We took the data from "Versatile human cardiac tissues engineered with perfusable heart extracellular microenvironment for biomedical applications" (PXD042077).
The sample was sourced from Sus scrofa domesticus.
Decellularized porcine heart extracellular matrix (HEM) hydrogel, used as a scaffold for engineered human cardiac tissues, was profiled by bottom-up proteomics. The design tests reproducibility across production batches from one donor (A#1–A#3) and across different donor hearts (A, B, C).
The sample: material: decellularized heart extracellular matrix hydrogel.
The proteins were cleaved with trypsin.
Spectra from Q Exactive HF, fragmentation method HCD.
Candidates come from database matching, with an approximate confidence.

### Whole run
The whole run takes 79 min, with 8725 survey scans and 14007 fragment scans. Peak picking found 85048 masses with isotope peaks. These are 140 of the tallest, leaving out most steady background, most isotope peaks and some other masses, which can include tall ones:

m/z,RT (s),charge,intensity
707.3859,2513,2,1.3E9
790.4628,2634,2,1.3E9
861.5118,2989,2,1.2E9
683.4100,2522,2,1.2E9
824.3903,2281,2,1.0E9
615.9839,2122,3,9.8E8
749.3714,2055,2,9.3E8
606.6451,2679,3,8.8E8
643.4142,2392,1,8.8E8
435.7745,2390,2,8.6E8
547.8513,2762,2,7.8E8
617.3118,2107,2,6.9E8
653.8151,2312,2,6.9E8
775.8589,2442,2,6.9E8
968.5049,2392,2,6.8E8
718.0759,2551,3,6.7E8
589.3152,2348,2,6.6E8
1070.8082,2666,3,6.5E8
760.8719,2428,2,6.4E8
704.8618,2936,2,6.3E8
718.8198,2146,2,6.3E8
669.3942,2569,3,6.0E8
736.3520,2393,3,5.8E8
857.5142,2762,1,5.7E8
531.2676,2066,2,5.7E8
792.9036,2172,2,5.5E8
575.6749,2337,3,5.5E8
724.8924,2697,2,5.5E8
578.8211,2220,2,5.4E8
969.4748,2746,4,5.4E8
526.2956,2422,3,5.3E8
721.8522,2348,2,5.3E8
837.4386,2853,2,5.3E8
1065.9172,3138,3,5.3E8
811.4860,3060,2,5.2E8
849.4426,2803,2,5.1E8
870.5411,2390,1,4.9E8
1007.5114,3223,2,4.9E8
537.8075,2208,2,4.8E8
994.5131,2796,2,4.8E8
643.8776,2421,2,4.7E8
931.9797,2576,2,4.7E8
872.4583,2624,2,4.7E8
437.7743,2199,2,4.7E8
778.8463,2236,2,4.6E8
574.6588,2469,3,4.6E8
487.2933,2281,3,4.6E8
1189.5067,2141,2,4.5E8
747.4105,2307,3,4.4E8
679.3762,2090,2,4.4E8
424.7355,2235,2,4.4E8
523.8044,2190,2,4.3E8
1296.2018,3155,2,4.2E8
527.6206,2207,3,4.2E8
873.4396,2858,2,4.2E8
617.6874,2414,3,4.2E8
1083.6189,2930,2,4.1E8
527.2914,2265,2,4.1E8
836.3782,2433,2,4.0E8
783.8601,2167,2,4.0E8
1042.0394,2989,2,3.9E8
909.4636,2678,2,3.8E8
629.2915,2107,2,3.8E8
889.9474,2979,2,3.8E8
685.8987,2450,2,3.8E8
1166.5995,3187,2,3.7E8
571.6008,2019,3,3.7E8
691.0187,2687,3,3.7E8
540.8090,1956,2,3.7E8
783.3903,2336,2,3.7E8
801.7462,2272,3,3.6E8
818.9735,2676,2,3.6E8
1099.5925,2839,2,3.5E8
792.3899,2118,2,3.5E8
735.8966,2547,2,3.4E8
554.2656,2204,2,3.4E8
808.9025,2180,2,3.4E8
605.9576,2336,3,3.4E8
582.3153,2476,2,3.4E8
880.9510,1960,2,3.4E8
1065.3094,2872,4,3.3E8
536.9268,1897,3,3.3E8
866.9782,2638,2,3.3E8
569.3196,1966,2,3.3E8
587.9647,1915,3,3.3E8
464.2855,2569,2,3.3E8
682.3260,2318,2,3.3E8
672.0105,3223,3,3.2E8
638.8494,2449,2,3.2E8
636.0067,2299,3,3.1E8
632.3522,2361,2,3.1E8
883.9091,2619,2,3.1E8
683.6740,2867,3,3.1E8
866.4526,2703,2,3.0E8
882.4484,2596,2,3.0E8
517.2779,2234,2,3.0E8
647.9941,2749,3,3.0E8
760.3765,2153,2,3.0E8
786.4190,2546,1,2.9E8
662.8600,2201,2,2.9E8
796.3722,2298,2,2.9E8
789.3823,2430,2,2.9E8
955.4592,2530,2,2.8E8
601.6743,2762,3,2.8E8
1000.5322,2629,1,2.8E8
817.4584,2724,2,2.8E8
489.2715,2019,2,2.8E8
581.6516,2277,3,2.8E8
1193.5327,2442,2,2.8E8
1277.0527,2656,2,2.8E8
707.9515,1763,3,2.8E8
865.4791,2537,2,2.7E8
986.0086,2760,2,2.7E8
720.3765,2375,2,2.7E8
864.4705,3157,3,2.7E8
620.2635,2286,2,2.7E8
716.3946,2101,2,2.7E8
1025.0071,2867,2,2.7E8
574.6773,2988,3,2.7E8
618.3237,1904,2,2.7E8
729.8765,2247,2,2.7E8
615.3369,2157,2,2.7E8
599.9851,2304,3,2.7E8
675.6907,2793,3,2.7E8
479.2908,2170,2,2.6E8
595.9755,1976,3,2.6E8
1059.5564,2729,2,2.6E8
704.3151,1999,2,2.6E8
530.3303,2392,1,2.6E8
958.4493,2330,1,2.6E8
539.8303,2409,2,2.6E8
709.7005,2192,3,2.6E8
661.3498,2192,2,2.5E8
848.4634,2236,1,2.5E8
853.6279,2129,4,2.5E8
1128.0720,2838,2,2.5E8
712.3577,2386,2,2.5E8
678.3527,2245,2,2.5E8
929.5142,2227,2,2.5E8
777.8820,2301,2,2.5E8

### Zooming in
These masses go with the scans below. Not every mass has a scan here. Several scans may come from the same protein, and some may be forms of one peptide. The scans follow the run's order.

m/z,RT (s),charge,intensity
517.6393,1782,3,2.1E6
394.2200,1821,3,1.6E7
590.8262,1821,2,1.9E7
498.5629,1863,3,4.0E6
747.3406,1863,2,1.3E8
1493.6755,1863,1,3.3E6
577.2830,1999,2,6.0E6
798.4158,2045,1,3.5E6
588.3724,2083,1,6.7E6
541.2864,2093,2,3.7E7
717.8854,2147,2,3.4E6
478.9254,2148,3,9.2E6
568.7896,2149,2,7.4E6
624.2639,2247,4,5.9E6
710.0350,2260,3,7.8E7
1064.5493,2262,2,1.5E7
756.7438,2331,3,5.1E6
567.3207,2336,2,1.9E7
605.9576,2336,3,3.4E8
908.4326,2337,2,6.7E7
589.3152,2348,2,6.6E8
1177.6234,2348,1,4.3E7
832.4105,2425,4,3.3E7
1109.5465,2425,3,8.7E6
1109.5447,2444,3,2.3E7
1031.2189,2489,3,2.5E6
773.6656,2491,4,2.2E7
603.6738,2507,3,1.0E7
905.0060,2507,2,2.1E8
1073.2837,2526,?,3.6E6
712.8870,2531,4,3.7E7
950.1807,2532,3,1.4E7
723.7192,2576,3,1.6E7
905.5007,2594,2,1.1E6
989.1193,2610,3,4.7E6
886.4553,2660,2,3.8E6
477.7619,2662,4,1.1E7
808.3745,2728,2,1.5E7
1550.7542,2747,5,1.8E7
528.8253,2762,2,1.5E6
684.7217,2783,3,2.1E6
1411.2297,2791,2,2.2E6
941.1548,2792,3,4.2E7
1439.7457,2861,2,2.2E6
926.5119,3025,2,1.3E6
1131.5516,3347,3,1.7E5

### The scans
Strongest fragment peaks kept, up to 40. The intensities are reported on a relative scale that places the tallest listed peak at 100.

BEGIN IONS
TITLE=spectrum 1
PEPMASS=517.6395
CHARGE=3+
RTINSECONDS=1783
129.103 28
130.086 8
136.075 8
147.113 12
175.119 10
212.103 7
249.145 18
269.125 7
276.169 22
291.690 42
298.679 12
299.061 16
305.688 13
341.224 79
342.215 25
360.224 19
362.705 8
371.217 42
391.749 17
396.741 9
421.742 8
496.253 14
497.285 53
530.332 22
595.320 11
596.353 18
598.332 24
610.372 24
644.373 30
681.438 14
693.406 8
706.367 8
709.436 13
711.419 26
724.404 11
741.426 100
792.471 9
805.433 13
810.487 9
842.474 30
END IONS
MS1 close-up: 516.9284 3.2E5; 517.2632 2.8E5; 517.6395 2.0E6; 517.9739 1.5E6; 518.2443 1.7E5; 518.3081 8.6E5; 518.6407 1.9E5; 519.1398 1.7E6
Proposed peptide: RKPDIVTPNGLNVK (prob. 99%)
From: Glycogen [starch] synthase (A0A4X1VZC5)
Fragment assignments:
- 129.103: y1-H2O
- 130.086: y1-NH3
- 147.113: y1
- 212.103: PN internal
- 249.145: b4^2
- 269.125: PNG internal
- 305.688: b5^2
- 342.215: y3-H2O
- 360.224: y3
- 362.705: y7-NH3^2
- 371.217: y7^2
- 396.741: b7-H2O^2
- 421.742: y8^2
- 496.253: PNGLN internal
- 497.285: b4
- 530.332: y5
- 595.320: PNGLNV internal
- 596.353: b11^2
- 610.372: b5
- 644.373: y6
- 681.438: a6
- 709.436: b6
- 724.404: y7-NH3
- 741.426: y7
- 792.471: b7-H2O
- 810.487: b7
- 842.474: y8

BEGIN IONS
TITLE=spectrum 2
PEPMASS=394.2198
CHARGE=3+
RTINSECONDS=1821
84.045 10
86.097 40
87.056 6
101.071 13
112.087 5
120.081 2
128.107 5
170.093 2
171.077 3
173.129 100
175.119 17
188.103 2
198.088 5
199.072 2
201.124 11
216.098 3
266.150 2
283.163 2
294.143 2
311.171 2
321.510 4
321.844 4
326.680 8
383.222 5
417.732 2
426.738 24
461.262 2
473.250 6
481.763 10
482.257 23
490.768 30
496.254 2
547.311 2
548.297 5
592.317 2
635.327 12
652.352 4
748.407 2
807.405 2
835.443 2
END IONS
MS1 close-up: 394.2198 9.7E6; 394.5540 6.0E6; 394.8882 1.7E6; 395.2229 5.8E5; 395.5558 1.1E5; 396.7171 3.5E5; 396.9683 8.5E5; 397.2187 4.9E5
Proposed peptide: SLQSISSFRR (prob. 99%)
From: Collagen alpha-2(VI) chain (A0A480W6C8)
Fragment assignments:
- 84.045: Q-NH3 immonium
- 86.097: L/I immonium
- 101.071: Q immonium
- 112.087: R-NH3 immonium
- 120.081: F immonium
- 173.129: a2
- 175.119: y1
- 188.103: QS-CO internal
- 198.088: QS-H2O internal
- 201.124: b2
- 216.098: QS internal
- 283.163: y4^2
- 311.171: b3-H2O
- 326.680: y5^2
- 383.222: y6^2
- 417.732: y7-H2O^2
- 426.738: y7^2
- 461.262: y3-NH3
- 481.763: y8-H2O^2
- 482.257: y8-NH3^2
- 490.768: y8^2
- 547.311: y9^2
- 548.297: y4-NH3
- 635.327: y5-NH3
- 652.352: y5
- 748.407: y6-NH3
- 835.443: y7-NH3

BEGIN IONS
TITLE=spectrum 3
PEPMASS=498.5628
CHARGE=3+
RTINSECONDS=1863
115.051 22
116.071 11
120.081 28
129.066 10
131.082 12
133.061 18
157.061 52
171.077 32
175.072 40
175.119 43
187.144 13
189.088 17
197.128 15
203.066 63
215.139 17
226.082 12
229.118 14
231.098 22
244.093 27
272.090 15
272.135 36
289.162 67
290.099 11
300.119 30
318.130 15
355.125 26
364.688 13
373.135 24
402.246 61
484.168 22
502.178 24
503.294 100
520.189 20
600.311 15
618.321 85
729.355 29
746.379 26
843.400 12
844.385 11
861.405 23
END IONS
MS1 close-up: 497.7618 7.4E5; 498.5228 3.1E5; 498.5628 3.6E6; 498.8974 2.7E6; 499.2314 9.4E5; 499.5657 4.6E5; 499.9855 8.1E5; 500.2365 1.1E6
Proposed peptide: SDSTEIDQDTINR (prob. 99%)
From: Collagen alpha-2(VI) chain (A0A480W6C8)
Fragment assignments:
- 171.077: ST-H2O internal
- 175.072: a2
- 175.119: y1
- 187.144: TI-CO internal
- 189.088: ST internal
- 197.128: TI-H2O internal
- 203.066: b2
- 215.139: TI internal
- 229.118: ID internal
- 231.098: TE internal
- 244.093: DQ internal
- 272.090: b3-H2O
- 272.135: y2-NH3
- 289.162: y2
- 290.099: b3
- 300.119: STE-H2O internal
- 318.130: STE internal
- 364.688: y6-H2O^2
- 373.135: b4-H2O
- 402.246: y3
- 502.178: b5-H2O
- 503.294: y4
- 520.189: b5
- 600.311: y5-H2O
- 618.321: y5
- 729.355: y6-NH3
- 746.379: y6
- 843.400: y7-H2O
- 844.385: y7-NH3
- 861.405: y7

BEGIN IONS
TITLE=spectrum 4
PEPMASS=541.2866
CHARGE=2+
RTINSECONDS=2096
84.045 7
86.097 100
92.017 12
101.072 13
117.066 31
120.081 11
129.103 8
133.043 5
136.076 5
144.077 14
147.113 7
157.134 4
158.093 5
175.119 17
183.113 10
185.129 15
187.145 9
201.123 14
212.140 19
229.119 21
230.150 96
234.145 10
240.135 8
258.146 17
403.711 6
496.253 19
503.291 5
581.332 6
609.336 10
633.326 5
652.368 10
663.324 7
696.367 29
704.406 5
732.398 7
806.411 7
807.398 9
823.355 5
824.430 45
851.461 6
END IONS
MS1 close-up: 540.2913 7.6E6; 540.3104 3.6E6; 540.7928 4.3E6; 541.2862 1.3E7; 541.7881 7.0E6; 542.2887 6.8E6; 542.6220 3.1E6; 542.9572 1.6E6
Proposed peptide: [Carbamidomethyl]-SLQSISSFR (prob. 55%)
From: Collagen alpha-2(VI) chain (A0A480W6C8), if the peptide is right
Fragment assignments:
- 84.045: Q-NH3 immonium
- 86.097: L/I immonium
- 101.072: Q immonium
- 117.066: a1
- 120.081: F immonium
- 158.093: y1-NH3
- 175.119: y1
- 183.113: SI-H2O internal
- 201.123: SI internal
- 230.150: a2
- 240.135: b2-H2O
- 258.146: b2
- 403.711: y7-H2O^2
- 496.253: y4
- 609.336: y5
- 696.367: y6
- 806.411: y7-H2O
- 807.398: y7-NH3
- 824.430: y7

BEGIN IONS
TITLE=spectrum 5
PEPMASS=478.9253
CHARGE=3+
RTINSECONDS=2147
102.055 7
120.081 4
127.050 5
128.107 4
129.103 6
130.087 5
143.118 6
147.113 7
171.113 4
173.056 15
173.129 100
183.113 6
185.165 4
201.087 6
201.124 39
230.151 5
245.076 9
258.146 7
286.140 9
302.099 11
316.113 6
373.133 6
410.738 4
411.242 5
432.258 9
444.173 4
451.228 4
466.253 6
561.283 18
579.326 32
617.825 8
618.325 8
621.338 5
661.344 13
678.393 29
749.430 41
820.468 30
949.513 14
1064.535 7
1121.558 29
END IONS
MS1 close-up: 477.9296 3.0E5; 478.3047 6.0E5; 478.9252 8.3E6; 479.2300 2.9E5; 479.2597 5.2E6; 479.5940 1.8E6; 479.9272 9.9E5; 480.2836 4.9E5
Proposed peptide: ISLGDEAAVFREK (prob. 99%)
From: Collagen alpha-2(VI) chain (A0A480W6C8)
Fragment assignments:
- 102.055: E immonium
- 120.081: F immonium
- 129.103: y1-H2O
- 130.087: y1-NH3
- 143.118: LG-CO internal
- 147.113: y1
- 171.113: LG internal
- 173.056: GD internal
- 173.129: a2
- 183.113: b2-H2O
- 201.087: EA internal
- 201.124: b2
- 245.076: DE internal
- 258.146: y2-H2O
- 286.140: LGD internal
- 302.099: GDE internal
- 316.113: DEA internal
- 373.133: GDEA internal
- 410.738: y7^2
- 432.258: y3
- 466.253: y8-H2O^2
- 561.283: y10^2
- 579.326: y4
- 617.825: y11^2
- 618.325: y11^2+i
- 661.344: y12^2
- 678.393: y5
- 749.430: y6
- 820.468: y7
- 949.513: y8
- 1064.535: y9
- 1121.558: y10

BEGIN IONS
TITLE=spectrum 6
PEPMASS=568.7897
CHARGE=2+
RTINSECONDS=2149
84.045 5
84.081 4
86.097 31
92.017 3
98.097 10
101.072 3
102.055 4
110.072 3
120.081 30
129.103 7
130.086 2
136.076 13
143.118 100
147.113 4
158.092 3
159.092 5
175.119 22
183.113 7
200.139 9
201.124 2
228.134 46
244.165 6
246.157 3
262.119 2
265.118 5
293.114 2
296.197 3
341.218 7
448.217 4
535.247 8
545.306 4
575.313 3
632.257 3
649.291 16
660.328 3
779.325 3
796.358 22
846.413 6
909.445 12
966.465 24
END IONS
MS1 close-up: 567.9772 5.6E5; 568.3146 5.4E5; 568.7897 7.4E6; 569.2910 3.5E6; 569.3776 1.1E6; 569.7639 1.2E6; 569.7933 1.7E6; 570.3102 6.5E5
Proposed peptide: [Carbamidomethyl]-IGLFNSSADR (prob. 85%)
From: Glycogen [starch] synthase (A0A4X1VZC5)
Fragment assignments:
- 86.097: L/I immonium
- 120.081: F immonium
- 143.118: a1
- 158.092: y1-NH3
- 175.119: y1
- 200.139: a2
- 228.134: b2
- 262.119: FN internal
- 341.218: b3
- 448.217: y4
- 535.247: y5
- 649.291: y6
- 796.358: y7
- 909.445: y8
- 966.465: y9

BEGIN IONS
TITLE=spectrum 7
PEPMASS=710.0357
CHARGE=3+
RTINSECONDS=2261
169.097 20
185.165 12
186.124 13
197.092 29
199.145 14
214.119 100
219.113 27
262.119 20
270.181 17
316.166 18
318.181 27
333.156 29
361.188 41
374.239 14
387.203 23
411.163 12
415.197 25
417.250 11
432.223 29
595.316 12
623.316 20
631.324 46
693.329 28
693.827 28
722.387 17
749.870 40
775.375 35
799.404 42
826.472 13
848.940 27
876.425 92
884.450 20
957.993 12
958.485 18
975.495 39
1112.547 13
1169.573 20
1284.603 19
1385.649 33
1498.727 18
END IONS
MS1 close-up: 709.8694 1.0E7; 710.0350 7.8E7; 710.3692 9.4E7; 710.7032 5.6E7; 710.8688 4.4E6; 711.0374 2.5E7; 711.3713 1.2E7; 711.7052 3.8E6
Proposed peptide: VNFAVVITDGHVTGSPC[Carbamidomethyl]GGIK (prob. 99%)
From: Collagen alpha-2(VI) chain (A0A480W6C8)
Fragment assignments:
- 186.124: a2
- 197.092: b2-NH3
- 199.145: VV internal
- 214.119: b2
- 219.113: FA internal
- 262.119: NF internal
- 270.181: AVV internal
- 316.166: y6^2
- 318.181: FAV internal
- 333.156: NFA internal
- 361.188: b3
- 374.239: y4
- 411.163: TDGH internal
- 415.197: b4-NH3
- 417.250: FAVV internal
- 432.223: b4
- 631.324: y6
- 693.329: y14^2
- 693.827: y14^2+i
- 749.870: y15^2
- 775.375: y8
- 799.404: y16^2
- 848.940: y17^2
- 876.425: y9
- 884.450: y18^2
- 957.993: y19^2
- 975.495: y10
- 1112.547: y11
- 1169.573: y12
- 1284.603: y13
- 1385.649: y14
- 1498.727: y15

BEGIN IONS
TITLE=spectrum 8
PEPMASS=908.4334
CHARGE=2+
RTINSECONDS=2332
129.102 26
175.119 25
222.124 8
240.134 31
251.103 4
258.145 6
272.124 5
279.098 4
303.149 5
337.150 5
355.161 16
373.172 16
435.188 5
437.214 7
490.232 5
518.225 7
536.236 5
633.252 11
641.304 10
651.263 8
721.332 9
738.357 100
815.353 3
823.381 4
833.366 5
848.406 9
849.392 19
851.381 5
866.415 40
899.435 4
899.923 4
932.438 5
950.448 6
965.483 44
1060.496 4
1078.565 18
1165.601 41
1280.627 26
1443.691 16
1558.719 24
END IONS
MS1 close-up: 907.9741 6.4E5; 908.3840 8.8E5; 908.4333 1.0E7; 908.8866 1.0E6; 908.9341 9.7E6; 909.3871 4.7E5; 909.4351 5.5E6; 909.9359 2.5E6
Proposed peptide: EKDYDSLVQPGFFDR (prob. 99%)
From: Collagen alpha-2(VI) chain (A0A480W6C8)
Fragment assignments:
- 175.119: y1
- 240.134: b2-H2O
- 251.103: DY-CO internal
- 258.145: b2
- 279.098: DY internal
- 355.161: b3-H2O
- 373.172: b3
- 437.214: y3
- 518.225: b4-H2O
- 536.236: b4
- 633.252: b5-H2O
- 641.304: y5
- 651.263: b5
- 721.332: y6-NH3
- 738.357: y6
- 823.381: a7
- 833.366: b7-H2O
- 848.406: y7-H2O
- 849.392: y7-NH3
- 851.381: b7
- 866.415: y7
- 899.435: p-H2O^2
- 899.923: p-NH3^2
- 932.438: b8-H2O
- 950.448: b8
- 965.483: y8
- 1060.496: b9-H2O
- 1078.565: y9
- 1165.601: y10
- 1280.627: y11
- 1443.691: y12
- 1558.719: y13

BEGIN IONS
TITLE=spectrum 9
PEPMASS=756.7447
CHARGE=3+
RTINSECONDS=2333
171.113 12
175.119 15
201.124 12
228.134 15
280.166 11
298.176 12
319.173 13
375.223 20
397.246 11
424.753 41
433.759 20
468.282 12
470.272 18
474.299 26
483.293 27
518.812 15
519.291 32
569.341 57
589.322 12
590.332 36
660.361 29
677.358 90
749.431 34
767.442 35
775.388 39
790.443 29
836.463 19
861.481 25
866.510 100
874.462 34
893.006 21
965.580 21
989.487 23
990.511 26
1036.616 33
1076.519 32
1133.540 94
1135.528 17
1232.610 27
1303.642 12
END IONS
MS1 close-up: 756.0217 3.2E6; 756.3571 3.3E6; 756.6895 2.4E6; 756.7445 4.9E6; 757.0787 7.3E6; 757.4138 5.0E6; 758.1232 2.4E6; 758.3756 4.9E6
Proposed peptide: KQNVVPTVVAVGSDVDADVLS[Formyl]K (prob. 90%)
From: Collagen alpha-2(VI) chain (A0A480W6C8)
Fragment assignments:
- 171.113: VA internal
- 201.124: TV internal
- 228.134: AVG internal
- 280.166: VPT-H2O internal
- 298.176: VPT internal
- 375.223: y3
- 397.246: VVPT internal
- 424.753: b8-H2O^2
- 433.759: b8^2
- 468.282: PTVVA internal
- 470.272: b4
- 474.299: y4
- 483.293: b9^2
- 518.812: b10^2
- 569.341: b5
- 589.322: y5
- 660.361: y6
- 749.431: b7-H2O
- 767.442: b7
- 775.388: y7
- 866.510: b8
- 874.462: y8
- 965.580: b9
- 989.487: y9
- 1036.616: b10
- 1076.519: y10
- 1133.540: y11
- 1232.610: y12
- 1303.642: y13

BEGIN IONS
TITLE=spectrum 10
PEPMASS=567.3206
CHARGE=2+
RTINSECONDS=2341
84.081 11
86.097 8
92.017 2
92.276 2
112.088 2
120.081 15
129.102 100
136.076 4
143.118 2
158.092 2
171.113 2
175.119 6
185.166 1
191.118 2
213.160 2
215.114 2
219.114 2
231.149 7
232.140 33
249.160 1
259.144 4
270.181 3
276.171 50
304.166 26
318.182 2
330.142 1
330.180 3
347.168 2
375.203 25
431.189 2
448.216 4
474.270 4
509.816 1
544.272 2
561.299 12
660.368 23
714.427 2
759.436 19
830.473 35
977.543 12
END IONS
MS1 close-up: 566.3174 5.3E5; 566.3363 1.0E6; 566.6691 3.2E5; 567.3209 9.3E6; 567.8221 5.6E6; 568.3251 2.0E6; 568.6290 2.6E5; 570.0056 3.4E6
Proposed peptide: [Carbamidomethyl]-VFAVVITDGR (prob. 90%)
From: Collagen alpha-2(VI) chain (A0A480W6C8)
Fragment assignments:
- 86.097: L/I immonium
- 112.088: R-NH3 immonium
- 120.081: F immonium
- 129.102: a1
- 143.118: AV-CO internal
- 158.092: y1-NH3
- 171.113: AV internal
- 175.119: y1
- 185.166: VI-CO internal
- 191.118: FA-CO internal
- 213.160: VI internal
- 215.114: y2-NH3
- 219.114: FA internal
- 232.140: y2
- 270.181: AVV internal
- 276.171: a2
- 304.166: b2
- 318.182: FAV internal
- 330.142: y3-NH3
- 347.168: y3
- 375.203: b3
- 431.189: y4-NH3
- 448.216: y4
- 474.270: b4
- 544.272: y5-NH3
- 561.299: y5
- 660.368: y6
- 759.436: y7
- 830.473: y8
- 977.543: y9

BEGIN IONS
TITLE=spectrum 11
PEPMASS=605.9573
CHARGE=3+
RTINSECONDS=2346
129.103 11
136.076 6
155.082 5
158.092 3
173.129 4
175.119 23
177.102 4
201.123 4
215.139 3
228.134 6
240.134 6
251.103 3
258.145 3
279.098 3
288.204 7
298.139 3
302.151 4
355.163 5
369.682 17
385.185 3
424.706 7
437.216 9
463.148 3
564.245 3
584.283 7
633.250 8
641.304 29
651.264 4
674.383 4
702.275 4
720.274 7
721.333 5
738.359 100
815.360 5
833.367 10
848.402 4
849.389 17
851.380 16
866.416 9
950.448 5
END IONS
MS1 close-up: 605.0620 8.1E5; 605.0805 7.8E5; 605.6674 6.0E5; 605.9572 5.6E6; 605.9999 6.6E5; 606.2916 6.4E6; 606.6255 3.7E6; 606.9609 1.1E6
The same neutral mass as scan 8, at another charge and at about the same time. The peaks in common include that scan's b5, b7, b8, y1, y3, y5, y6 and y7.
Proposed peptide: EKDYDSLVQPGFFDR (prob. 99%)
From: Collagen alpha-2(VI) chain (A0A480W6C8)
Fragment assignments:
- 136.076: Y immonium
- 155.082: PG internal
- 158.092: y1-NH3
- 173.129: SL-CO internal
- 175.119: y1
- 201.123: SL internal
- 228.134: VQ internal
- 240.134: b2-H2O
- 251.103: DY-CO internal
- 258.145: b2
- 279.098: DY internal
- 302.151: PGF internal
- 355.163: b3-H2O
- 369.682: y6^2
- 424.706: y7-H2O^2
- 437.216: y3
- 564.245: PGFFD internal
- 584.283: y4
- 633.250: b5-H2O
- 641.304: y5
- 651.264: b5
- 721.333: y6-NH3
- 738.359: y6
- 833.367: b7-H2O
- 848.402: y7-H2O
- 849.389: y7-NH3
- 851.380: b7
- 866.416: y7
- 950.448: b8

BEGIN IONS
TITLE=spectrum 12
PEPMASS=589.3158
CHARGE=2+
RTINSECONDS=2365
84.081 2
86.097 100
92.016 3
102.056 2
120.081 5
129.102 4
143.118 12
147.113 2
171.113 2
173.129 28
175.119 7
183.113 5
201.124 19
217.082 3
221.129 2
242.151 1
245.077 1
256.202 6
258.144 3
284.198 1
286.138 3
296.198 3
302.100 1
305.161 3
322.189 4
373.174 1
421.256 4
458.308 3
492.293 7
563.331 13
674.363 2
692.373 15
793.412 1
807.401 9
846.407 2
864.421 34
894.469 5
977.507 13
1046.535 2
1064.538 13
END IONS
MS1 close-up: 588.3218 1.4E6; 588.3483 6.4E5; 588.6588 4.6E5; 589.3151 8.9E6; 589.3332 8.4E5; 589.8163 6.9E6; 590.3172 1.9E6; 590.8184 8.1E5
Against scan 5, the neutral mass is about 257.14 Da lighter. Recurring here: scan 5's b2. Moved by the same mass: scan 5's y3 to 175.119 (y1 here), y4 to 322.189 (y2 here), y5 to 421.256 (y3 here), y6 to 492.293 (y4 here), y7 to 563.331 (y5 here).
Proposed peptide: ISLGDEAAVFR (prob. 99%)
From: Collagen alpha-2(VI) chain (A0A480W6C8)
Fragment assignments:
- 86.097: L/I immonium
- 102.056: E immonium
- 120.081: F immonium
- 143.118: LG-CO internal
- 171.113: LG internal
- 173.129: a2
- 175.119: y1
- 183.113: b2-H2O
- 201.124: b2
- 217.082: DE-CO internal
- 242.151: AAV internal
- 245.077: DE internal
- 258.144: SLG internal
- 286.138: LGD internal
- 296.198: b3-H2O
- 302.100: GDE internal
- 305.161: y2-NH3
- 322.189: y2
- 373.174: SLGD internal
- 421.256: y3
- 492.293: y4
- 563.331: y5
- 674.363: y6-H2O
- 692.373: y6
- 807.401: y7
- 846.407: y8-H2O
- 864.421: y8
- 977.507: y9
- 1046.535: y10-H2O
- 1064.538: y10

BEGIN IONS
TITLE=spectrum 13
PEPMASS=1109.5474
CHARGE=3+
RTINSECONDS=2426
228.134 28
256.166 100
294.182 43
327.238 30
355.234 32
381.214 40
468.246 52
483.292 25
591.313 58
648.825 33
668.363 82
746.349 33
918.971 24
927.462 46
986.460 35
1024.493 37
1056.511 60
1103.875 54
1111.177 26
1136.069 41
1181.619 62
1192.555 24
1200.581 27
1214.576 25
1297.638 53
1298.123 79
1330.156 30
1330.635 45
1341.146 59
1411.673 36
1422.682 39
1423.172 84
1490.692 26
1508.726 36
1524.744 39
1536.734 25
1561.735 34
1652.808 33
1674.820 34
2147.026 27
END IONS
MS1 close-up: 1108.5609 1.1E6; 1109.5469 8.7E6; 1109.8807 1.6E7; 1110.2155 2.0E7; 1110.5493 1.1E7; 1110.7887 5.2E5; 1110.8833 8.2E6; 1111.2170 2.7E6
Proposed peptide: VGVVQYSH[Carbamidomethyl]EGTFEAIQLDDERIDSLSSFK (prob. 90%)
From: Collagen alpha-2(VI) chain (A0A480W6C8)
Fragment assignments:
- 228.134: VQ internal
- 256.166: b3
- 294.182: y2
- 327.238: a4
- 355.234: b4
- 381.214: y3
- 468.246: y4
- 483.292: b5
- 591.313: y10^2
- 648.825: y11^2
- 668.363: y6
- 918.971: y16^2
- 927.462: b8
- 1024.493: y26^3
- 1056.511: b9
- 1103.875: p-NH3^3
- 1136.069: y20^2
- 1181.619: y10
- 1200.581: y21^2
- 1214.576: b11
- 1297.638: y22^2
- 1341.146: y23^2
- 1411.673: y12
- 1422.682: y24^2
- 1423.172: y24^2+i
- 1490.692: b13
- 1508.726: b27-NH3^2
- 1524.744: y13
- 1561.735: b14
- 1652.808: y14
- 1674.820: b15

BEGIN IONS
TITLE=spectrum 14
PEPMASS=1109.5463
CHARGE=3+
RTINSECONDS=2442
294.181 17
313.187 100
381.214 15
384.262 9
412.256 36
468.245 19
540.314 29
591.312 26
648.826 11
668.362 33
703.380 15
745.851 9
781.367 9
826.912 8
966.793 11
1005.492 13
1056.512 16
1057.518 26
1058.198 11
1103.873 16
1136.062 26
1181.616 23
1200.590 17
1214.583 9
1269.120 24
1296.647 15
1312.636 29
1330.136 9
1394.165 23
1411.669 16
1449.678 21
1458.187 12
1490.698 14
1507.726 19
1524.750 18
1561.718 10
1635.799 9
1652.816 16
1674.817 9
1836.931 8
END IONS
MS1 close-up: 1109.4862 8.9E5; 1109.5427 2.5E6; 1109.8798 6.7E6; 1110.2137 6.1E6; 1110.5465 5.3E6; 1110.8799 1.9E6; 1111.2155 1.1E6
Same precursor as scan 13 and at about the same time. A modification may sit on another residue here, which would move the fragments between the two sites. The peaks in common include scan 13's y10, y10^2, y11^2, y12, y13, y14, y20^2 and y21^2.
Proposed peptide: [Carbamidomethyl]-VGVVQYSHEGTFEAIQLDDERIDSLSSFK (prob. 75%)
From: Collagen alpha-2(VI) chain (A0A480W6C8), if the peptide is right
Fragment assignments:
- 294.181: y2
- 313.187: b3
- 381.214: y3
- 384.262: a4
- 412.256: b4
- 468.245: y4
- 540.314: b5
- 591.312: y10^2
- 648.826: y11^2
- 668.362: y6
- 703.380: b6
- 745.851: b13^2
- 781.367: b14^2
- 826.912: y14^2
- 1005.492: y26^3
- 1056.512: b9
- 1057.518: y28^3
- 1103.873: p-NH3^3
- 1136.062: y20^2
- 1181.616: y10
- 1200.590: y21^2
- 1214.583: b11
- 1269.120: y22^2
- 1296.647: y11
- 1312.636: y23^2
- 1330.136: b23^2
- 1394.165: y24^2
- 1411.669: y12
- 1449.678: y25-NH3^2
- 1458.187: y25^2
- 1490.698: b13
- 1507.726: y26^2
- 1524.750: y13
- 1561.718: b14
- 1635.799: y14-NH3
- 1652.816: y14
- 1674.817: b15
- 1836.931: y16

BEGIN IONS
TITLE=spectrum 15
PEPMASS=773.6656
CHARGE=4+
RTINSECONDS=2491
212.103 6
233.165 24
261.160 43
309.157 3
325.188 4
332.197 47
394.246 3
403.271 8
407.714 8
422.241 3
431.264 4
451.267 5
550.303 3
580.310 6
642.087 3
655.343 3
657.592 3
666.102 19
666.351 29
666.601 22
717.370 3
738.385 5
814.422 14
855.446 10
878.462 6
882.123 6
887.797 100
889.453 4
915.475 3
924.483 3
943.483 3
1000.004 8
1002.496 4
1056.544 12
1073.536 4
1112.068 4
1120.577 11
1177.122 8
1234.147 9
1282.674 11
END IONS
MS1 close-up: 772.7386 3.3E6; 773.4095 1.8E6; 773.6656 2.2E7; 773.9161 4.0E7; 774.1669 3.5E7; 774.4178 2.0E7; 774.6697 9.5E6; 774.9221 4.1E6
Proposed peptide: LFAVPPNLQLNEQGLRDIASTPHELYR (prob. 99%)
From: Collagen alpha-2(VI) chain (A0A480W6C8)
Fragment assignments:
- 212.103: PN internal
- 233.165: a2
- 261.160: b2
- 309.157: PPN internal
- 325.188: PNL internal
- 332.197: b3
- 403.271: a4
- 407.714: y6^2
- 422.241: PPNL internal
- 431.264: b4
- 451.267: y3
- 550.303: PPNLQ internal
- 580.310: y4
- 717.370: y5
- 814.422: y6
- 855.446: y22^3
- 878.462: y15^2
- 887.797: y23^3
- 915.475: y7
- 1000.004: y17^2
- 1002.496: y8
- 1056.544: y18^2
- 1073.536: y9
- 1112.068: y19-NH3^2
- 1120.577: y19^2
- 1177.122: y20^2
- 1234.147: y21^2
- 1282.674: y22^2

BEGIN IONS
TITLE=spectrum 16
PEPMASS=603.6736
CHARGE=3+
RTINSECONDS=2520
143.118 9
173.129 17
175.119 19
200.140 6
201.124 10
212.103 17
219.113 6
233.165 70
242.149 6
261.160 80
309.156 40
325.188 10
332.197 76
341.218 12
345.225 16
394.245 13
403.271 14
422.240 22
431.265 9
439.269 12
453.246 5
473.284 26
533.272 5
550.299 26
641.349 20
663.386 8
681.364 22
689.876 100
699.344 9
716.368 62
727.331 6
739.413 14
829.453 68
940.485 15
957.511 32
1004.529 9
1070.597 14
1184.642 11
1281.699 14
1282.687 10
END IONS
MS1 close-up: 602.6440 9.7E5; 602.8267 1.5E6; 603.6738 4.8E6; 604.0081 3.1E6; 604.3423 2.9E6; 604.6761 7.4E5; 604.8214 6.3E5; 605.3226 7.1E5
Against scan 15, this peptide measures about 1282.63 Da lighter. The peaks in common include scan 15's b2, b3 and b4. Moved by the same mass, divided by the ion's charge: scan 15's y22^2 to 641.349 (y11^2 here).
Proposed peptide: LFAVPPNLQLNEQGLR (prob. 99%)
From: Collagen alpha-2(VI) chain (A0A480W6C8)
Fragment assignments:
- 175.119: y1
- 212.103: PN internal
- 219.113: FA internal
- 233.165: a2
- 242.149: LQ internal
- 261.160: b2
- 309.156: PPN internal
- 325.188: PNL internal
- 332.197: b3
- 345.225: y3
- 403.271: a4
- 422.240: PPNL internal
- 431.265: b4
- 453.246: PNLQ internal
- 473.284: y4
- 550.299: PPNLQ internal
- 641.349: y11^2
- 663.386: PPNLQL internal
- 681.364: y12-NH3^2
- 689.876: y12^2
- 699.344: y6-NH3
- 716.368: y6
- 739.413: b7
- 829.453: y7
- 940.485: y8-NH3
- 957.511: y8
- 1070.597: y9
- 1184.642: y10
- 1281.699: y11

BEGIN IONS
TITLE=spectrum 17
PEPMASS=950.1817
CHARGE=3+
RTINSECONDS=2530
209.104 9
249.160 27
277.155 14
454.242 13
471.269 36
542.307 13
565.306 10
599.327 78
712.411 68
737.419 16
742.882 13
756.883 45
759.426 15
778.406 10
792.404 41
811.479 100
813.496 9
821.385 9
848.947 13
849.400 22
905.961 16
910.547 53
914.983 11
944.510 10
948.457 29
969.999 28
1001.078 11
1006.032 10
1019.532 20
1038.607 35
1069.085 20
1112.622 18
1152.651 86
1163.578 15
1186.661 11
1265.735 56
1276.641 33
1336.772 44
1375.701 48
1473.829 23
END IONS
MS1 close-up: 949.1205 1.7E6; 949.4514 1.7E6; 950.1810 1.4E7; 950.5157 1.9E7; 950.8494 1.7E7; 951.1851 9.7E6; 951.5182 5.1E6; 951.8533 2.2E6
Proposed peptide: YLNSFSHVGTGIVHAINQVVLGAPAGAR (prob. 99%)
From: Collagen alpha-2(VI) chain (A0A480W6C8)
Fragment assignments:
- 209.104: HA internal
- 249.160: a2
- 277.155: b2
- 454.242: y5-NH3
- 471.269: y5
- 542.307: y6
- 599.327: y7
- 712.411: y8
- 737.419: y15^2
- 756.883: b14^2
- 792.404: b15^2
- 811.479: y9
- 848.947: b16^2
- 905.961: b17^2
- 910.547: y10
- 944.510: p-NH3^3
- 948.457: b8
- 969.999: b18^2
- 1019.532: b19^2
- 1038.607: y11
- 1112.622: y23^2
- 1152.651: y12
- 1265.735: y13
- 1276.641: b12
- 1336.772: y14
- 1375.701: b13
- 1473.829: y15

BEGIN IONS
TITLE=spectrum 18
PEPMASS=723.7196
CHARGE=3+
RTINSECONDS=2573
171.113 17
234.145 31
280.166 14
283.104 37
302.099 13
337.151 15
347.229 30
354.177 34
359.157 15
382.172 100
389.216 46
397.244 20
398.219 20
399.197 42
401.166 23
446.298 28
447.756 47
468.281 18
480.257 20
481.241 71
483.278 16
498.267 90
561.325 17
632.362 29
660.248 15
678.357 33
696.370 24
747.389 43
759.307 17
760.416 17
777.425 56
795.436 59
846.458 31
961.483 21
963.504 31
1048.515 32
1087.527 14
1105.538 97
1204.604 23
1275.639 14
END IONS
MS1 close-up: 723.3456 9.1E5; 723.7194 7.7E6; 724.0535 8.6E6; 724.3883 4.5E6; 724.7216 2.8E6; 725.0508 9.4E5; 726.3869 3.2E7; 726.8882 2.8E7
Proposed peptide: [Carbamidomethyl]-QNVVPTVVAVGSDVDADVLSK (prob. 65%)
From: Collagen alpha-2(VI) chain (A0A480W6C8), if the peptide is right
Fragment assignments:
- 171.113: VA internal
- 234.145: y2
- 283.104: b2-NH3
- 302.099: DAD internal
- 347.229: y3
- 359.157: VGSD internal
- 382.172: b3-NH3
- 397.244: VVPT internal
- 399.197: b3
- 401.166: DVDA internal
- 446.298: y4
- 468.281: PTVVA internal
- 480.257: b4-H2O
- 481.241: y9^2
- 498.267: b4
- 561.325: y5
- 632.362: y6
- 678.357: b6-H2O
- 696.370: b6
- 747.389: y7
- 777.425: b7-H2O
- 795.436: b7
- 846.458: y8
- 961.483: y9
- 1048.515: y10
- 1087.527: y11-H2O
- 1105.538: y11
- 1204.604: y12
- 1275.639: y13

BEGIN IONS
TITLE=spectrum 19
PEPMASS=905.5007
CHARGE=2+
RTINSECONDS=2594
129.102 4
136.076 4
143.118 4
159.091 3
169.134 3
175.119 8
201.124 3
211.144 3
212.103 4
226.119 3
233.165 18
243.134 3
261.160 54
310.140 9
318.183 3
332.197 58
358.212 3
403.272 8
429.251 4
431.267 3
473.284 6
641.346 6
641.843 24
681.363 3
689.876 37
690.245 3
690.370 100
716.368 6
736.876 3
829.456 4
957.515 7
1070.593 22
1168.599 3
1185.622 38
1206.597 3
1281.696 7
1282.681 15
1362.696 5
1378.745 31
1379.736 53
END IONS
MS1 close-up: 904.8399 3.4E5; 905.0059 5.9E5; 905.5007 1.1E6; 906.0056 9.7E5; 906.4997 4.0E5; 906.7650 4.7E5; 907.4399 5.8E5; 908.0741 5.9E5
Compared with scan 16, this peptide measures about 0.99 Da heavier. Recurring here: that scan's b3, b4, y1, y4, y6, y7, y8 and y9. Shifted by that mass, divided by the ion's charge: scan 16's y10 to 1185.622, y11 to 1282.681, y11^2 to 641.843, y12^2 to 690.370.
Proposed peptide: LFAVPPN[Deamidated]LQLNEQGLR (prob. 99%)
From: Collagen alpha-2(VI) chain (A0A480W6C8)
Fragment assignments:
- 175.119: y1
- 233.165: a2
- 261.160: b2
- 310.140: PPN[Deamidated] internal
- 318.183: FAV internal
- 332.197: b3
- 403.272: a4
- 431.267: b4
- 473.284: y4
- 641.843: y11^2
- 681.363: y12-H2O^2
- 690.370: y12^2
- 716.368: y6
- 829.456: y7
- 957.515: y8
- 1070.593: y9
- 1168.599: y10-NH3
- 1185.622: y10
- 1282.681: y11
- 1362.696: y12-NH3
- 1379.736: y12

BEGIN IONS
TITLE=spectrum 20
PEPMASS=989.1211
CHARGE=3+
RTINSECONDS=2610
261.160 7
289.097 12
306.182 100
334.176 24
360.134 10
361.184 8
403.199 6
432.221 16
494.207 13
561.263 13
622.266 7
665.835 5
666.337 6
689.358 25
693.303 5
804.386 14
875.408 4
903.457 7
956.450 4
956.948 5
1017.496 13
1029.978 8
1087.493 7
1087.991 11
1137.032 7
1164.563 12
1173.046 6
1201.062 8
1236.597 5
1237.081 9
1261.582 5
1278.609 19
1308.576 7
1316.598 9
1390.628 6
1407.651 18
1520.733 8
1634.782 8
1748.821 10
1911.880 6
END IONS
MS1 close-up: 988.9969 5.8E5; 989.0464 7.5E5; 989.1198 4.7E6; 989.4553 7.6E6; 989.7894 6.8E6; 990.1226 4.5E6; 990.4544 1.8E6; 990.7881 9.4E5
Proposed peptide: [Carbamidomethyl]-YLC[Carbamidomethyl]AGAVDFYNNLENFNVDKEAGER (prob. 70%)
From: Glycogen [starch] synthase (A0A4X1VZC5), if the peptide is right
Fragment assignments:
- 289.097: C[Carbamidomethyl]AG internal
- 306.182: a2
- 334.176: b2
- 360.134: C[Carbamidomethyl]AGA internal
- 361.184: y3
- 432.221: y4
- 494.207: b3
- 561.263: y5
- 622.266: b5
- 689.358: y6
- 693.303: b6
- 804.386: y7
- 903.457: y8
- 956.450: y16^2
- 956.948: y16^2+i
- 1017.496: y9
- 1029.978: y17^2
- 1087.493: y18^2
- 1087.991: y18^2+i
- 1137.032: y19^2
- 1164.563: y10
- 1201.062: y21^2
- 1261.582: y11-NH3
- 1278.609: y11
- 1316.598: y23^2
- 1390.628: y12-NH3
- 1407.651: y12
- 1520.733: y13
- 1634.782: y14
- 1748.821: y15
- 1911.880: y16

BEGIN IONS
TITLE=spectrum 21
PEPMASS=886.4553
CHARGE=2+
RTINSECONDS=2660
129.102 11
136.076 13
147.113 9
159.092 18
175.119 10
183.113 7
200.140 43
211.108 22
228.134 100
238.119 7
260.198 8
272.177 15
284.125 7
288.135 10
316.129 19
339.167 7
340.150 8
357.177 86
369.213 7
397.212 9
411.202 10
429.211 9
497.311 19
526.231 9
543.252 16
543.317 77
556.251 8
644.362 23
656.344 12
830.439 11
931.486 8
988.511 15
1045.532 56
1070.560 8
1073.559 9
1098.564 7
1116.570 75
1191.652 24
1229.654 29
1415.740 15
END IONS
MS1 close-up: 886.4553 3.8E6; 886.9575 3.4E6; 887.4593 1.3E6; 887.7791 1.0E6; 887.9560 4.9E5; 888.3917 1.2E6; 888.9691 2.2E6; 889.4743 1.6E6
Proposed peptide: NLEWIAGGTWTPS[Formyl]ALK (prob. 85%)
From: Collagen alpha-2(VI) chain (A0A480W6C8)
Fragment assignments:
- 129.102: y1-H2O
- 147.113: y1
- 159.092: W immonium
- 200.140: a2
- 211.108: b2-NH3
- 228.134: b2
- 260.198: y2
- 284.125: PS[Formyl]A internal
- 288.135: TW internal
- 316.129: EW internal
- 339.167: b3-H2O
- 340.150: b3-NH3
- 357.177: b3
- 397.212: PS[Formyl]AL internal
- 411.202: LEW-H2O internal
- 429.211: LEW internal
- 526.231: b4-NH3
- 543.252: b4
- 543.317: y5
- 644.362: y6
- 656.344: b5
- 830.439: y7
- 931.486: y8
- 988.511: y9
- 1045.532: y10
- 1098.564: y11-H2O
- 1116.570: y11
- 1229.654: y12
- 1415.740: y13

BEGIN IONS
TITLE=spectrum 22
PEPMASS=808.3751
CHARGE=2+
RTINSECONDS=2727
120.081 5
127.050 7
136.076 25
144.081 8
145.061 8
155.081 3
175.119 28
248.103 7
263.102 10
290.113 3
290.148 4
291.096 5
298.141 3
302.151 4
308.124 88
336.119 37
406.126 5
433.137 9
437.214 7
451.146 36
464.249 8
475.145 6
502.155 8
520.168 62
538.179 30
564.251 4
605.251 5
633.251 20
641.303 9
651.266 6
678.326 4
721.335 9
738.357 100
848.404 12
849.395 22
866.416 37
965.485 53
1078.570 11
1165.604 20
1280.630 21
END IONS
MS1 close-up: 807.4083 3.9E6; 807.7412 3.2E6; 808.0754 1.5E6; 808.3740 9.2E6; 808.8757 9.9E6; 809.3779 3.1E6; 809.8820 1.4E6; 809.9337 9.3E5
Relative to scan 11, the neutral mass is about 200.11 Da lighter. Recurring here: that scan's y1, y3, y5, y6 and y7. Moved by the same mass: scan 11's b5 to 451.146 (b3 here), b7 to 651.266 (b5 here).
Proposed peptide: [Carbamidomethyl]-DYDSLVQPGFFDR (prob. 70%)
From: Collagen alpha-2(VI) chain (A0A480W6C8), if the peptide is right
Fragment assignments:
- 120.081: F immonium
- 136.076: Y immonium
- 145.061: a1
- 155.081: PG internal
- 175.119: y1
- 263.102: FD internal
- 290.148: y2
- 302.151: PGF internal
- 308.124: a2
- 336.119: b2
- 433.137: b3-H2O
- 437.214: y3
- 451.146: b3
- 520.168: b4-H2O
- 538.179: b4
- 633.251: b5-H2O
- 641.303: y5
- 651.266: b5
- 721.335: y6-NH3
- 738.357: y6
- 848.404: y7-H2O
- 849.395: y7-NH3
- 866.416: y7
- 965.485: y8
- 1078.570: y9
- 1165.604: y10
- 1280.630: y11

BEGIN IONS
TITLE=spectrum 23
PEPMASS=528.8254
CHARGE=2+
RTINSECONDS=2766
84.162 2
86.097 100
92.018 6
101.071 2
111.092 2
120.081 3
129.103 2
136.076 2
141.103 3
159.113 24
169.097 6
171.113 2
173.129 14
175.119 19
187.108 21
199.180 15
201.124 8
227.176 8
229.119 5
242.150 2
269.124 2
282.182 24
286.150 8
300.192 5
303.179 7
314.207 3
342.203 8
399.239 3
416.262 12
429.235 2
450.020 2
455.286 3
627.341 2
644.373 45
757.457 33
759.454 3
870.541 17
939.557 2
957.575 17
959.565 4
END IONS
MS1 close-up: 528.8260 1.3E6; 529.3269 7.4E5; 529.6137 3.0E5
Proposed peptide: VSLLDLLQR (prob. 99%)
From: Dystonin (A0A8D0SR96)
Fragment assignments:
- 86.097: L/I immonium
- 101.071: Q immonium
- 159.113: a2
- 169.097: b2-H2O
- 173.129: SL-CO internal
- 175.119: y1
- 187.108: b2
- 199.180: LL-CO internal
- 201.124: SL internal
- 227.176: LL internal
- 229.119: LD internal
- 242.150: LQ internal
- 282.182: b3-H2O
- 286.150: y2-NH3
- 300.192: b3
- 303.179: y2
- 314.207: SLL internal
- 342.203: LLD internal
- 399.239: y3-NH3
- 416.262: y3
- 429.235: SLLD internal
- 455.286: LLDL internal
- 627.341: y5-NH3
- 644.373: y5
- 757.457: y6
- 870.541: y7
- 939.557: y8-H2O
- 957.575: y8

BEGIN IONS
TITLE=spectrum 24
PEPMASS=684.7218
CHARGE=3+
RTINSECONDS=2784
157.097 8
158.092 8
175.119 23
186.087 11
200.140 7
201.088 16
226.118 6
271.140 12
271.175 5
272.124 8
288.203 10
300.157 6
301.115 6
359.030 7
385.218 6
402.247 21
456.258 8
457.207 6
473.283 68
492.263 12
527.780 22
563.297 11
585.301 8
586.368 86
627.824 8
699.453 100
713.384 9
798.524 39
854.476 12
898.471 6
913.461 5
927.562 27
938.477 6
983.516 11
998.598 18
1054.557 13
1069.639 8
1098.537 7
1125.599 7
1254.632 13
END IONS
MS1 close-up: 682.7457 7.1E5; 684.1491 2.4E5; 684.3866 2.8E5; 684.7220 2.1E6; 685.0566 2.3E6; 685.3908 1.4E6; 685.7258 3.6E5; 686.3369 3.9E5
Proposed peptide: GVNADKVGIEAAEVLLANLR (prob. 99%)
From: RNA 3'-terminal phosphate cyclase (RTCA, A0A8D0VCB0)
Fragment assignments:
- 157.097: b2
- 158.092: y1-NH3
- 175.119: y1
- 186.087: NA internal
- 201.088: EA internal
- 271.140: b3
- 271.175: y2-NH3
- 272.124: EAA internal
- 288.203: y2
- 300.157: GIE internal
- 301.115: NAD internal
- 385.218: y3-NH3
- 402.247: y3
- 456.258: y4-NH3
- 457.207: b5
- 473.283: y4
- 492.263: b10^2
- 527.780: b11^2
- 563.297: b12^2
- 585.301: b6
- 586.368: y5
- 627.824: b13^2
- 699.453: y6
- 798.524: y7
- 854.476: b9
- 927.562: y8
- 983.516: b10
- 998.598: y9
- 1054.557: b11
- 1069.639: y10
- 1125.599: b12
- 1254.632: b13

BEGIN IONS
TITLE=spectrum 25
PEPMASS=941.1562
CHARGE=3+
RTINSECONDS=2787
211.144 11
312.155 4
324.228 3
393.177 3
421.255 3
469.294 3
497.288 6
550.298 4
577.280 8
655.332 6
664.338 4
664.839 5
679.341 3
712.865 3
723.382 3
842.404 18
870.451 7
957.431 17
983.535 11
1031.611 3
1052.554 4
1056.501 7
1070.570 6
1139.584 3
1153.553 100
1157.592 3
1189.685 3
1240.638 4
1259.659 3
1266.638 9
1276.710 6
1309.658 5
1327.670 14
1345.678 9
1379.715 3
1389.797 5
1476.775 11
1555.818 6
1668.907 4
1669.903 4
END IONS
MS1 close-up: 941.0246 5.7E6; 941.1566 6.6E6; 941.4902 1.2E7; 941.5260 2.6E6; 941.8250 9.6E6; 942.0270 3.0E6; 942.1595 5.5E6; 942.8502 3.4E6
Proposed peptide: VIFHPEFLSSTSPLLPVDYEEFVR (prob. 99%)
From: Glycogen [starch] synthase (A0A4X1VZC5)
Fragment assignments:
- 211.144: PL internal
- 312.155: PVD internal
- 324.228: PLL internal
- 421.255: y3
- 469.294: a4
- 497.288: b4
- 550.298: y4
- 577.280: y9^2
- 664.338: b12-H2O^2
- 664.839: b12-H2O^2+i
- 679.341: y5
- 712.865: b13-H2O^2
- 723.382: b6
- 842.404: y6
- 870.451: b7
- 957.431: y7
- 983.535: b8
- 1052.554: b9-H2O
- 1056.501: y8
- 1070.570: b9
- 1139.584: b10-H2O
- 1153.553: y9
- 1157.592: b10
- 1240.638: b11-H2O
- 1266.638: y10
- 1327.670: b12-H2O
- 1345.678: b12
- 1379.715: y11
- 1476.775: y12
- 1555.818: b14
- 1668.907: b15
- 1669.903: b15+i
Looks chimeric with: YSAAVLSSAAATVSAVLATK (2+), giving b4 393.177, y11 1031.611, y13 1189.685, y14 1276.710, y15 1389.797

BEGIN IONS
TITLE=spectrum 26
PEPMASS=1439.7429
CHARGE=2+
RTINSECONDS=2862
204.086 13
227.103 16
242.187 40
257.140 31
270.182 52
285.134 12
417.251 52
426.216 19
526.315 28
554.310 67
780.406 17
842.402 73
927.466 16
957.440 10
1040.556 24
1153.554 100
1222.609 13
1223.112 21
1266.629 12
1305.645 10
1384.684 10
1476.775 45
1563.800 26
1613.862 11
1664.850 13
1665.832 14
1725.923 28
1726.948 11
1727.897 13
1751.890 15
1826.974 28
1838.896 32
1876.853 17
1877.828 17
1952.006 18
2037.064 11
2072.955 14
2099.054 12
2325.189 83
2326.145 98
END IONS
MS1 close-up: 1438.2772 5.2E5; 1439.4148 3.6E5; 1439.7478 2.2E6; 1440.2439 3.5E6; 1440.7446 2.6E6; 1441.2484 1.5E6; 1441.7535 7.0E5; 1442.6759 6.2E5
Against scan 25, the neutral mass is about 57.02 Da heavier. Shared peaks include that scan's y6, y7, y9, y10 and y12. Shifted by that mass: that scan's b4 to 554.310, b6 to 780.406, b7 to 927.466, b8 to 1040.556, b15 to 1725.923.
Proposed peptide: [Carbamidomethyl]-VIFHPEFLSSTSPLLPVDYEEFVR (prob. 75%)
From: Glycogen [starch] synthase (A0A4X1VZC5), if the peptide is right
Fragment assignments:
- 227.103: PE internal
- 242.187: a2
- 257.140: FH-CO internal
- 270.182: b2
- 285.134: FH internal
- 417.251: b3
- 526.315: a4
- 554.310: b4
- 780.406: b6
- 842.402: y6
- 927.466: b7
- 957.440: y7
- 1040.556: b8
- 1153.554: y9
- 1222.609: y21-H2O^2
- 1223.112: y21-NH3^2
- 1266.629: y10
- 1384.684: b12-H2O
- 1476.775: y12
- 1563.800: y13
- 1664.850: y14
- 1725.923: b15
- 1751.890: y15
- 1838.896: y16
- 1952.006: y17
- 2037.064: b18
- 2099.054: y18
- 2325.189: y20

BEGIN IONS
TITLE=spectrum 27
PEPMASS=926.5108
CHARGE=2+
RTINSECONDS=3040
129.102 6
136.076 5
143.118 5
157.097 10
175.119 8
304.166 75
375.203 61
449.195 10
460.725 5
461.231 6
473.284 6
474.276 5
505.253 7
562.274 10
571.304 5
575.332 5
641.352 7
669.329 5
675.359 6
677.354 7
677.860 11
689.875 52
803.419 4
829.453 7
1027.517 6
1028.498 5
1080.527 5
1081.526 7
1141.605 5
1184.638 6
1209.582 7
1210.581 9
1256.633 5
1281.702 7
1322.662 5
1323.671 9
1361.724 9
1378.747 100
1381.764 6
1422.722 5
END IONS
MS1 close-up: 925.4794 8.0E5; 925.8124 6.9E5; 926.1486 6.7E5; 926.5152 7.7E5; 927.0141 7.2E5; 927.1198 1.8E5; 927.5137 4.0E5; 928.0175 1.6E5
Compared with scan 16, this peptide measures about 43.01 Da heavier. Shared peaks include scan 16's y1, y4, y7, y10, y11, y11^2 and y12^2. Moved by the same mass: that scan's b2 to 304.166, b3 to 375.203, b4 to 474.276.
Proposed peptide: [Carbamyl]-LFAVPPNLQLNEQGLR (prob. 85%)
From: Collagen alpha-2(VI) chain (A0A480W6C8)
Fragment assignments:
- 129.102: a1
- 157.097: b1
- 175.119: y1
- 304.166: b2
- 375.203: b3
- 473.284: y4
- 474.276: b4
- 641.352: y11^2
- 689.875: y12^2
- 829.453: y7
- 1184.638: y10
- 1281.702: y11
- 1361.724: b12-H2O
- 1378.747: y12

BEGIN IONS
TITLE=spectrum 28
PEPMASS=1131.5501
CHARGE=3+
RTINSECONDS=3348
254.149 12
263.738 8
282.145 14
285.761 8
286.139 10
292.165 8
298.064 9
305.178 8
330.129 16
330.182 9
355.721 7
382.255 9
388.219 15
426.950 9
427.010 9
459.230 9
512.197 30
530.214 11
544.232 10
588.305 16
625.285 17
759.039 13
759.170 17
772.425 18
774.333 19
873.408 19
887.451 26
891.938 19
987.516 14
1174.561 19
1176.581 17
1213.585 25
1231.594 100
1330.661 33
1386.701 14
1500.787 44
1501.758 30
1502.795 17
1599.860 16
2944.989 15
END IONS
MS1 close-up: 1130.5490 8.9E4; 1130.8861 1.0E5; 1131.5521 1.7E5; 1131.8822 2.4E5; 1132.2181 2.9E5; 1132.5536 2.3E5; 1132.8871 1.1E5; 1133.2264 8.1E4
Proposed peptide: unassigned

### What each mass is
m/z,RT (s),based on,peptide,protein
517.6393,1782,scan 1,RKPDIVTPNGLNVK,Glycogen [starch] synthase (A0A4X1VZC5)
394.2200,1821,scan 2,SLQSISSFRR,Collagen alpha-2(VI) chain (A0A480W6C8)
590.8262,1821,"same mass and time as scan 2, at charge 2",SLQSISSFRR,Collagen alpha-2(VI) chain (A0A480W6C8)
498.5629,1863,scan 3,SDSTEIDQDTINR,Collagen alpha-2(VI) chain (A0A480W6C8)
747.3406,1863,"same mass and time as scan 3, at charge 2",SDSTEIDQDTINR,Collagen alpha-2(VI) chain (A0A480W6C8)
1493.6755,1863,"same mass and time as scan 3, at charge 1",SDSTEIDQDTINR,Collagen alpha-2(VI) chain (A0A480W6C8)
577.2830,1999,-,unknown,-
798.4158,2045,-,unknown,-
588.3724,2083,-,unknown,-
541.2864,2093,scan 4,[Carbamidomethyl]-SLQSISSFR (uncertain),"Collagen alpha-2(VI) chain (A0A480W6C8), if the peptide is right"
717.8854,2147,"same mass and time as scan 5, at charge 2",ISLGDEAAVFREK,Collagen alpha-2(VI) chain (A0A480W6C8)
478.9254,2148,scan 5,ISLGDEAAVFREK,Collagen alpha-2(VI) chain (A0A480W6C8)
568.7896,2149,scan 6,[Carbamidomethyl]-IGLFNSSADR,Glycogen [starch] synthase (A0A4X1VZC5)
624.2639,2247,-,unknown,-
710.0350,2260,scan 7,VNFAVVITDGHVTGSPC[Carbamidomethyl]GGIK,Collagen alpha-2(VI) chain (A0A480W6C8)
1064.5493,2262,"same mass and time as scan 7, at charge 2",VNFAVVITDGHVTGSPC[Carbamidomethyl]GGIK,Collagen alpha-2(VI) chain (A0A480W6C8)
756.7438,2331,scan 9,KQNVVPTVVAVGSDVDADVLS[Formyl]K,Collagen alpha-2(VI) chain (A0A480W6C8)
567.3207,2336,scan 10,[Carbamidomethyl]-VFAVVITDGR,Collagen alpha-2(VI) chain (A0A480W6C8)
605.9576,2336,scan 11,EKDYDSLVQPGFFDR,Collagen alpha-2(VI) chain (A0A480W6C8)
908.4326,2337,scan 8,EKDYDSLVQPGFFDR,Collagen alpha-2(VI) chain (A0A480W6C8)
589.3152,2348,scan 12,ISLGDEAAVFR,Collagen alpha-2(VI) chain (A0A480W6C8)
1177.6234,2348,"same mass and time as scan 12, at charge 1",ISLGDEAAVFR,Collagen alpha-2(VI) chain (A0A480W6C8)
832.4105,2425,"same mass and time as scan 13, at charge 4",VGVVQYSH[Carbamidomethyl]EGTFEAIQLDDERIDSLSSFK,Collagen alpha-2(VI) chain (A0A480W6C8)
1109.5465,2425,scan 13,VGVVQYSH[Carbamidomethyl]EGTFEAIQLDDERIDSLSSFK,Collagen alpha-2(VI) chain (A0A480W6C8)
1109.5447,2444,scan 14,[Carbamidomethyl]-VGVVQYSHEGTFEAIQLDDERIDSLSSFK (uncertain),"Collagen alpha-2(VI) chain (A0A480W6C8), if the peptide is right"
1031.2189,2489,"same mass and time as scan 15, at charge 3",LFAVPPNLQLNEQGLRDIASTPHELYR,Collagen alpha-2(VI) chain (A0A480W6C8)
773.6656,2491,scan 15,LFAVPPNLQLNEQGLRDIASTPHELYR,Collagen alpha-2(VI) chain (A0A480W6C8)
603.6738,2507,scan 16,LFAVPPNLQLNEQGLR,Collagen alpha-2(VI) chain (A0A480W6C8)
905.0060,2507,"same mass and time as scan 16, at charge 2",LFAVPPNLQLNEQGLR,Collagen alpha-2(VI) chain (A0A480W6C8)
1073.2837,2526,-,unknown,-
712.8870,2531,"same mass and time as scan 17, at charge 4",YLNSFSHVGTGIVHAINQVVLGAPAGAR,Collagen alpha-2(VI) chain (A0A480W6C8)
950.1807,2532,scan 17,YLNSFSHVGTGIVHAINQVVLGAPAGAR,Collagen alpha-2(VI) chain (A0A480W6C8)
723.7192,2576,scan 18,[Carbamidomethyl]-QNVVPTVVAVGSDVDADVLSK (uncertain),"Collagen alpha-2(VI) chain (A0A480W6C8), if the peptide is right"
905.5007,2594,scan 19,LFAVPPN[Deamidated]LQLNEQGLR,Collagen alpha-2(VI) chain (A0A480W6C8)
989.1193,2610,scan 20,[Carbamidomethyl]-YLC[Carbamidomethyl]AGAVDFYNNLENFNVDKEAGER (uncertain),"Glycogen [starch] synthase (A0A4X1VZC5), if the peptide is right"
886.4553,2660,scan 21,NLEWIAGGTWTPS[Formyl]ALK,Collagen alpha-2(VI) chain (A0A480W6C8)
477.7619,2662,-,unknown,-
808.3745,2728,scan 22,[Carbamidomethyl]-DYDSLVQPGFFDR (uncertain),"Collagen alpha-2(VI) chain (A0A480W6C8), if the peptide is right"
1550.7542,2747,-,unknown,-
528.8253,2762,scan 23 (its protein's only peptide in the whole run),VSLLDLLQR,Dystonin (A0A8D0SR96) (rests on one peptide)
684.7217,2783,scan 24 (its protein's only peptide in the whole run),GVNADKVGIEAAEVLLANLR,RTCA (rests on one peptide)
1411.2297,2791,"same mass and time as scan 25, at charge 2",VIFHPEFLSSTSPLLPVDYEEFVR,Glycogen [starch] synthase (A0A4X1VZC5)
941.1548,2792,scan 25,VIFHPEFLSSTSPLLPVDYEEFVR,Glycogen [starch] synthase (A0A4X1VZC5)
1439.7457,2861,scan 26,[Carbamidomethyl]-VIFHPEFLSSTSPLLPVDYEEFVR (uncertain),"Glycogen [starch] synthase (A0A4X1VZC5), if the peptide is right"
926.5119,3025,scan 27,[Carbamyl]-LFAVPPNLQLNEQGLR,Collagen alpha-2(VI) chain (A0A480W6C8)
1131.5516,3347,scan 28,unknown,-

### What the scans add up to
- Scans 1, 6 and 25: 3 peptides of Glycogen [starch] synthase (A0A4X1VZC5). These scans cover residues 272-285, 463-472 and 475-498 of its 737 residues. Scans 20 and 26 may belong here too.
- Scans 2, 3, 5, 7, 8, 9, 10, 11, 12, 13, 15, 16, 17, 19, 21 and 27: 13 peptides of Collagen alpha-2(VI) chain (A0A480W6C8). These scans cover residues 129-138, 162-182, 195-221, 229-241, 668-696, 701-716, 733-742, 918-945 and 974-1021 of its 1027 residues. Scans 4, 14, 18 and 22 may belong here too.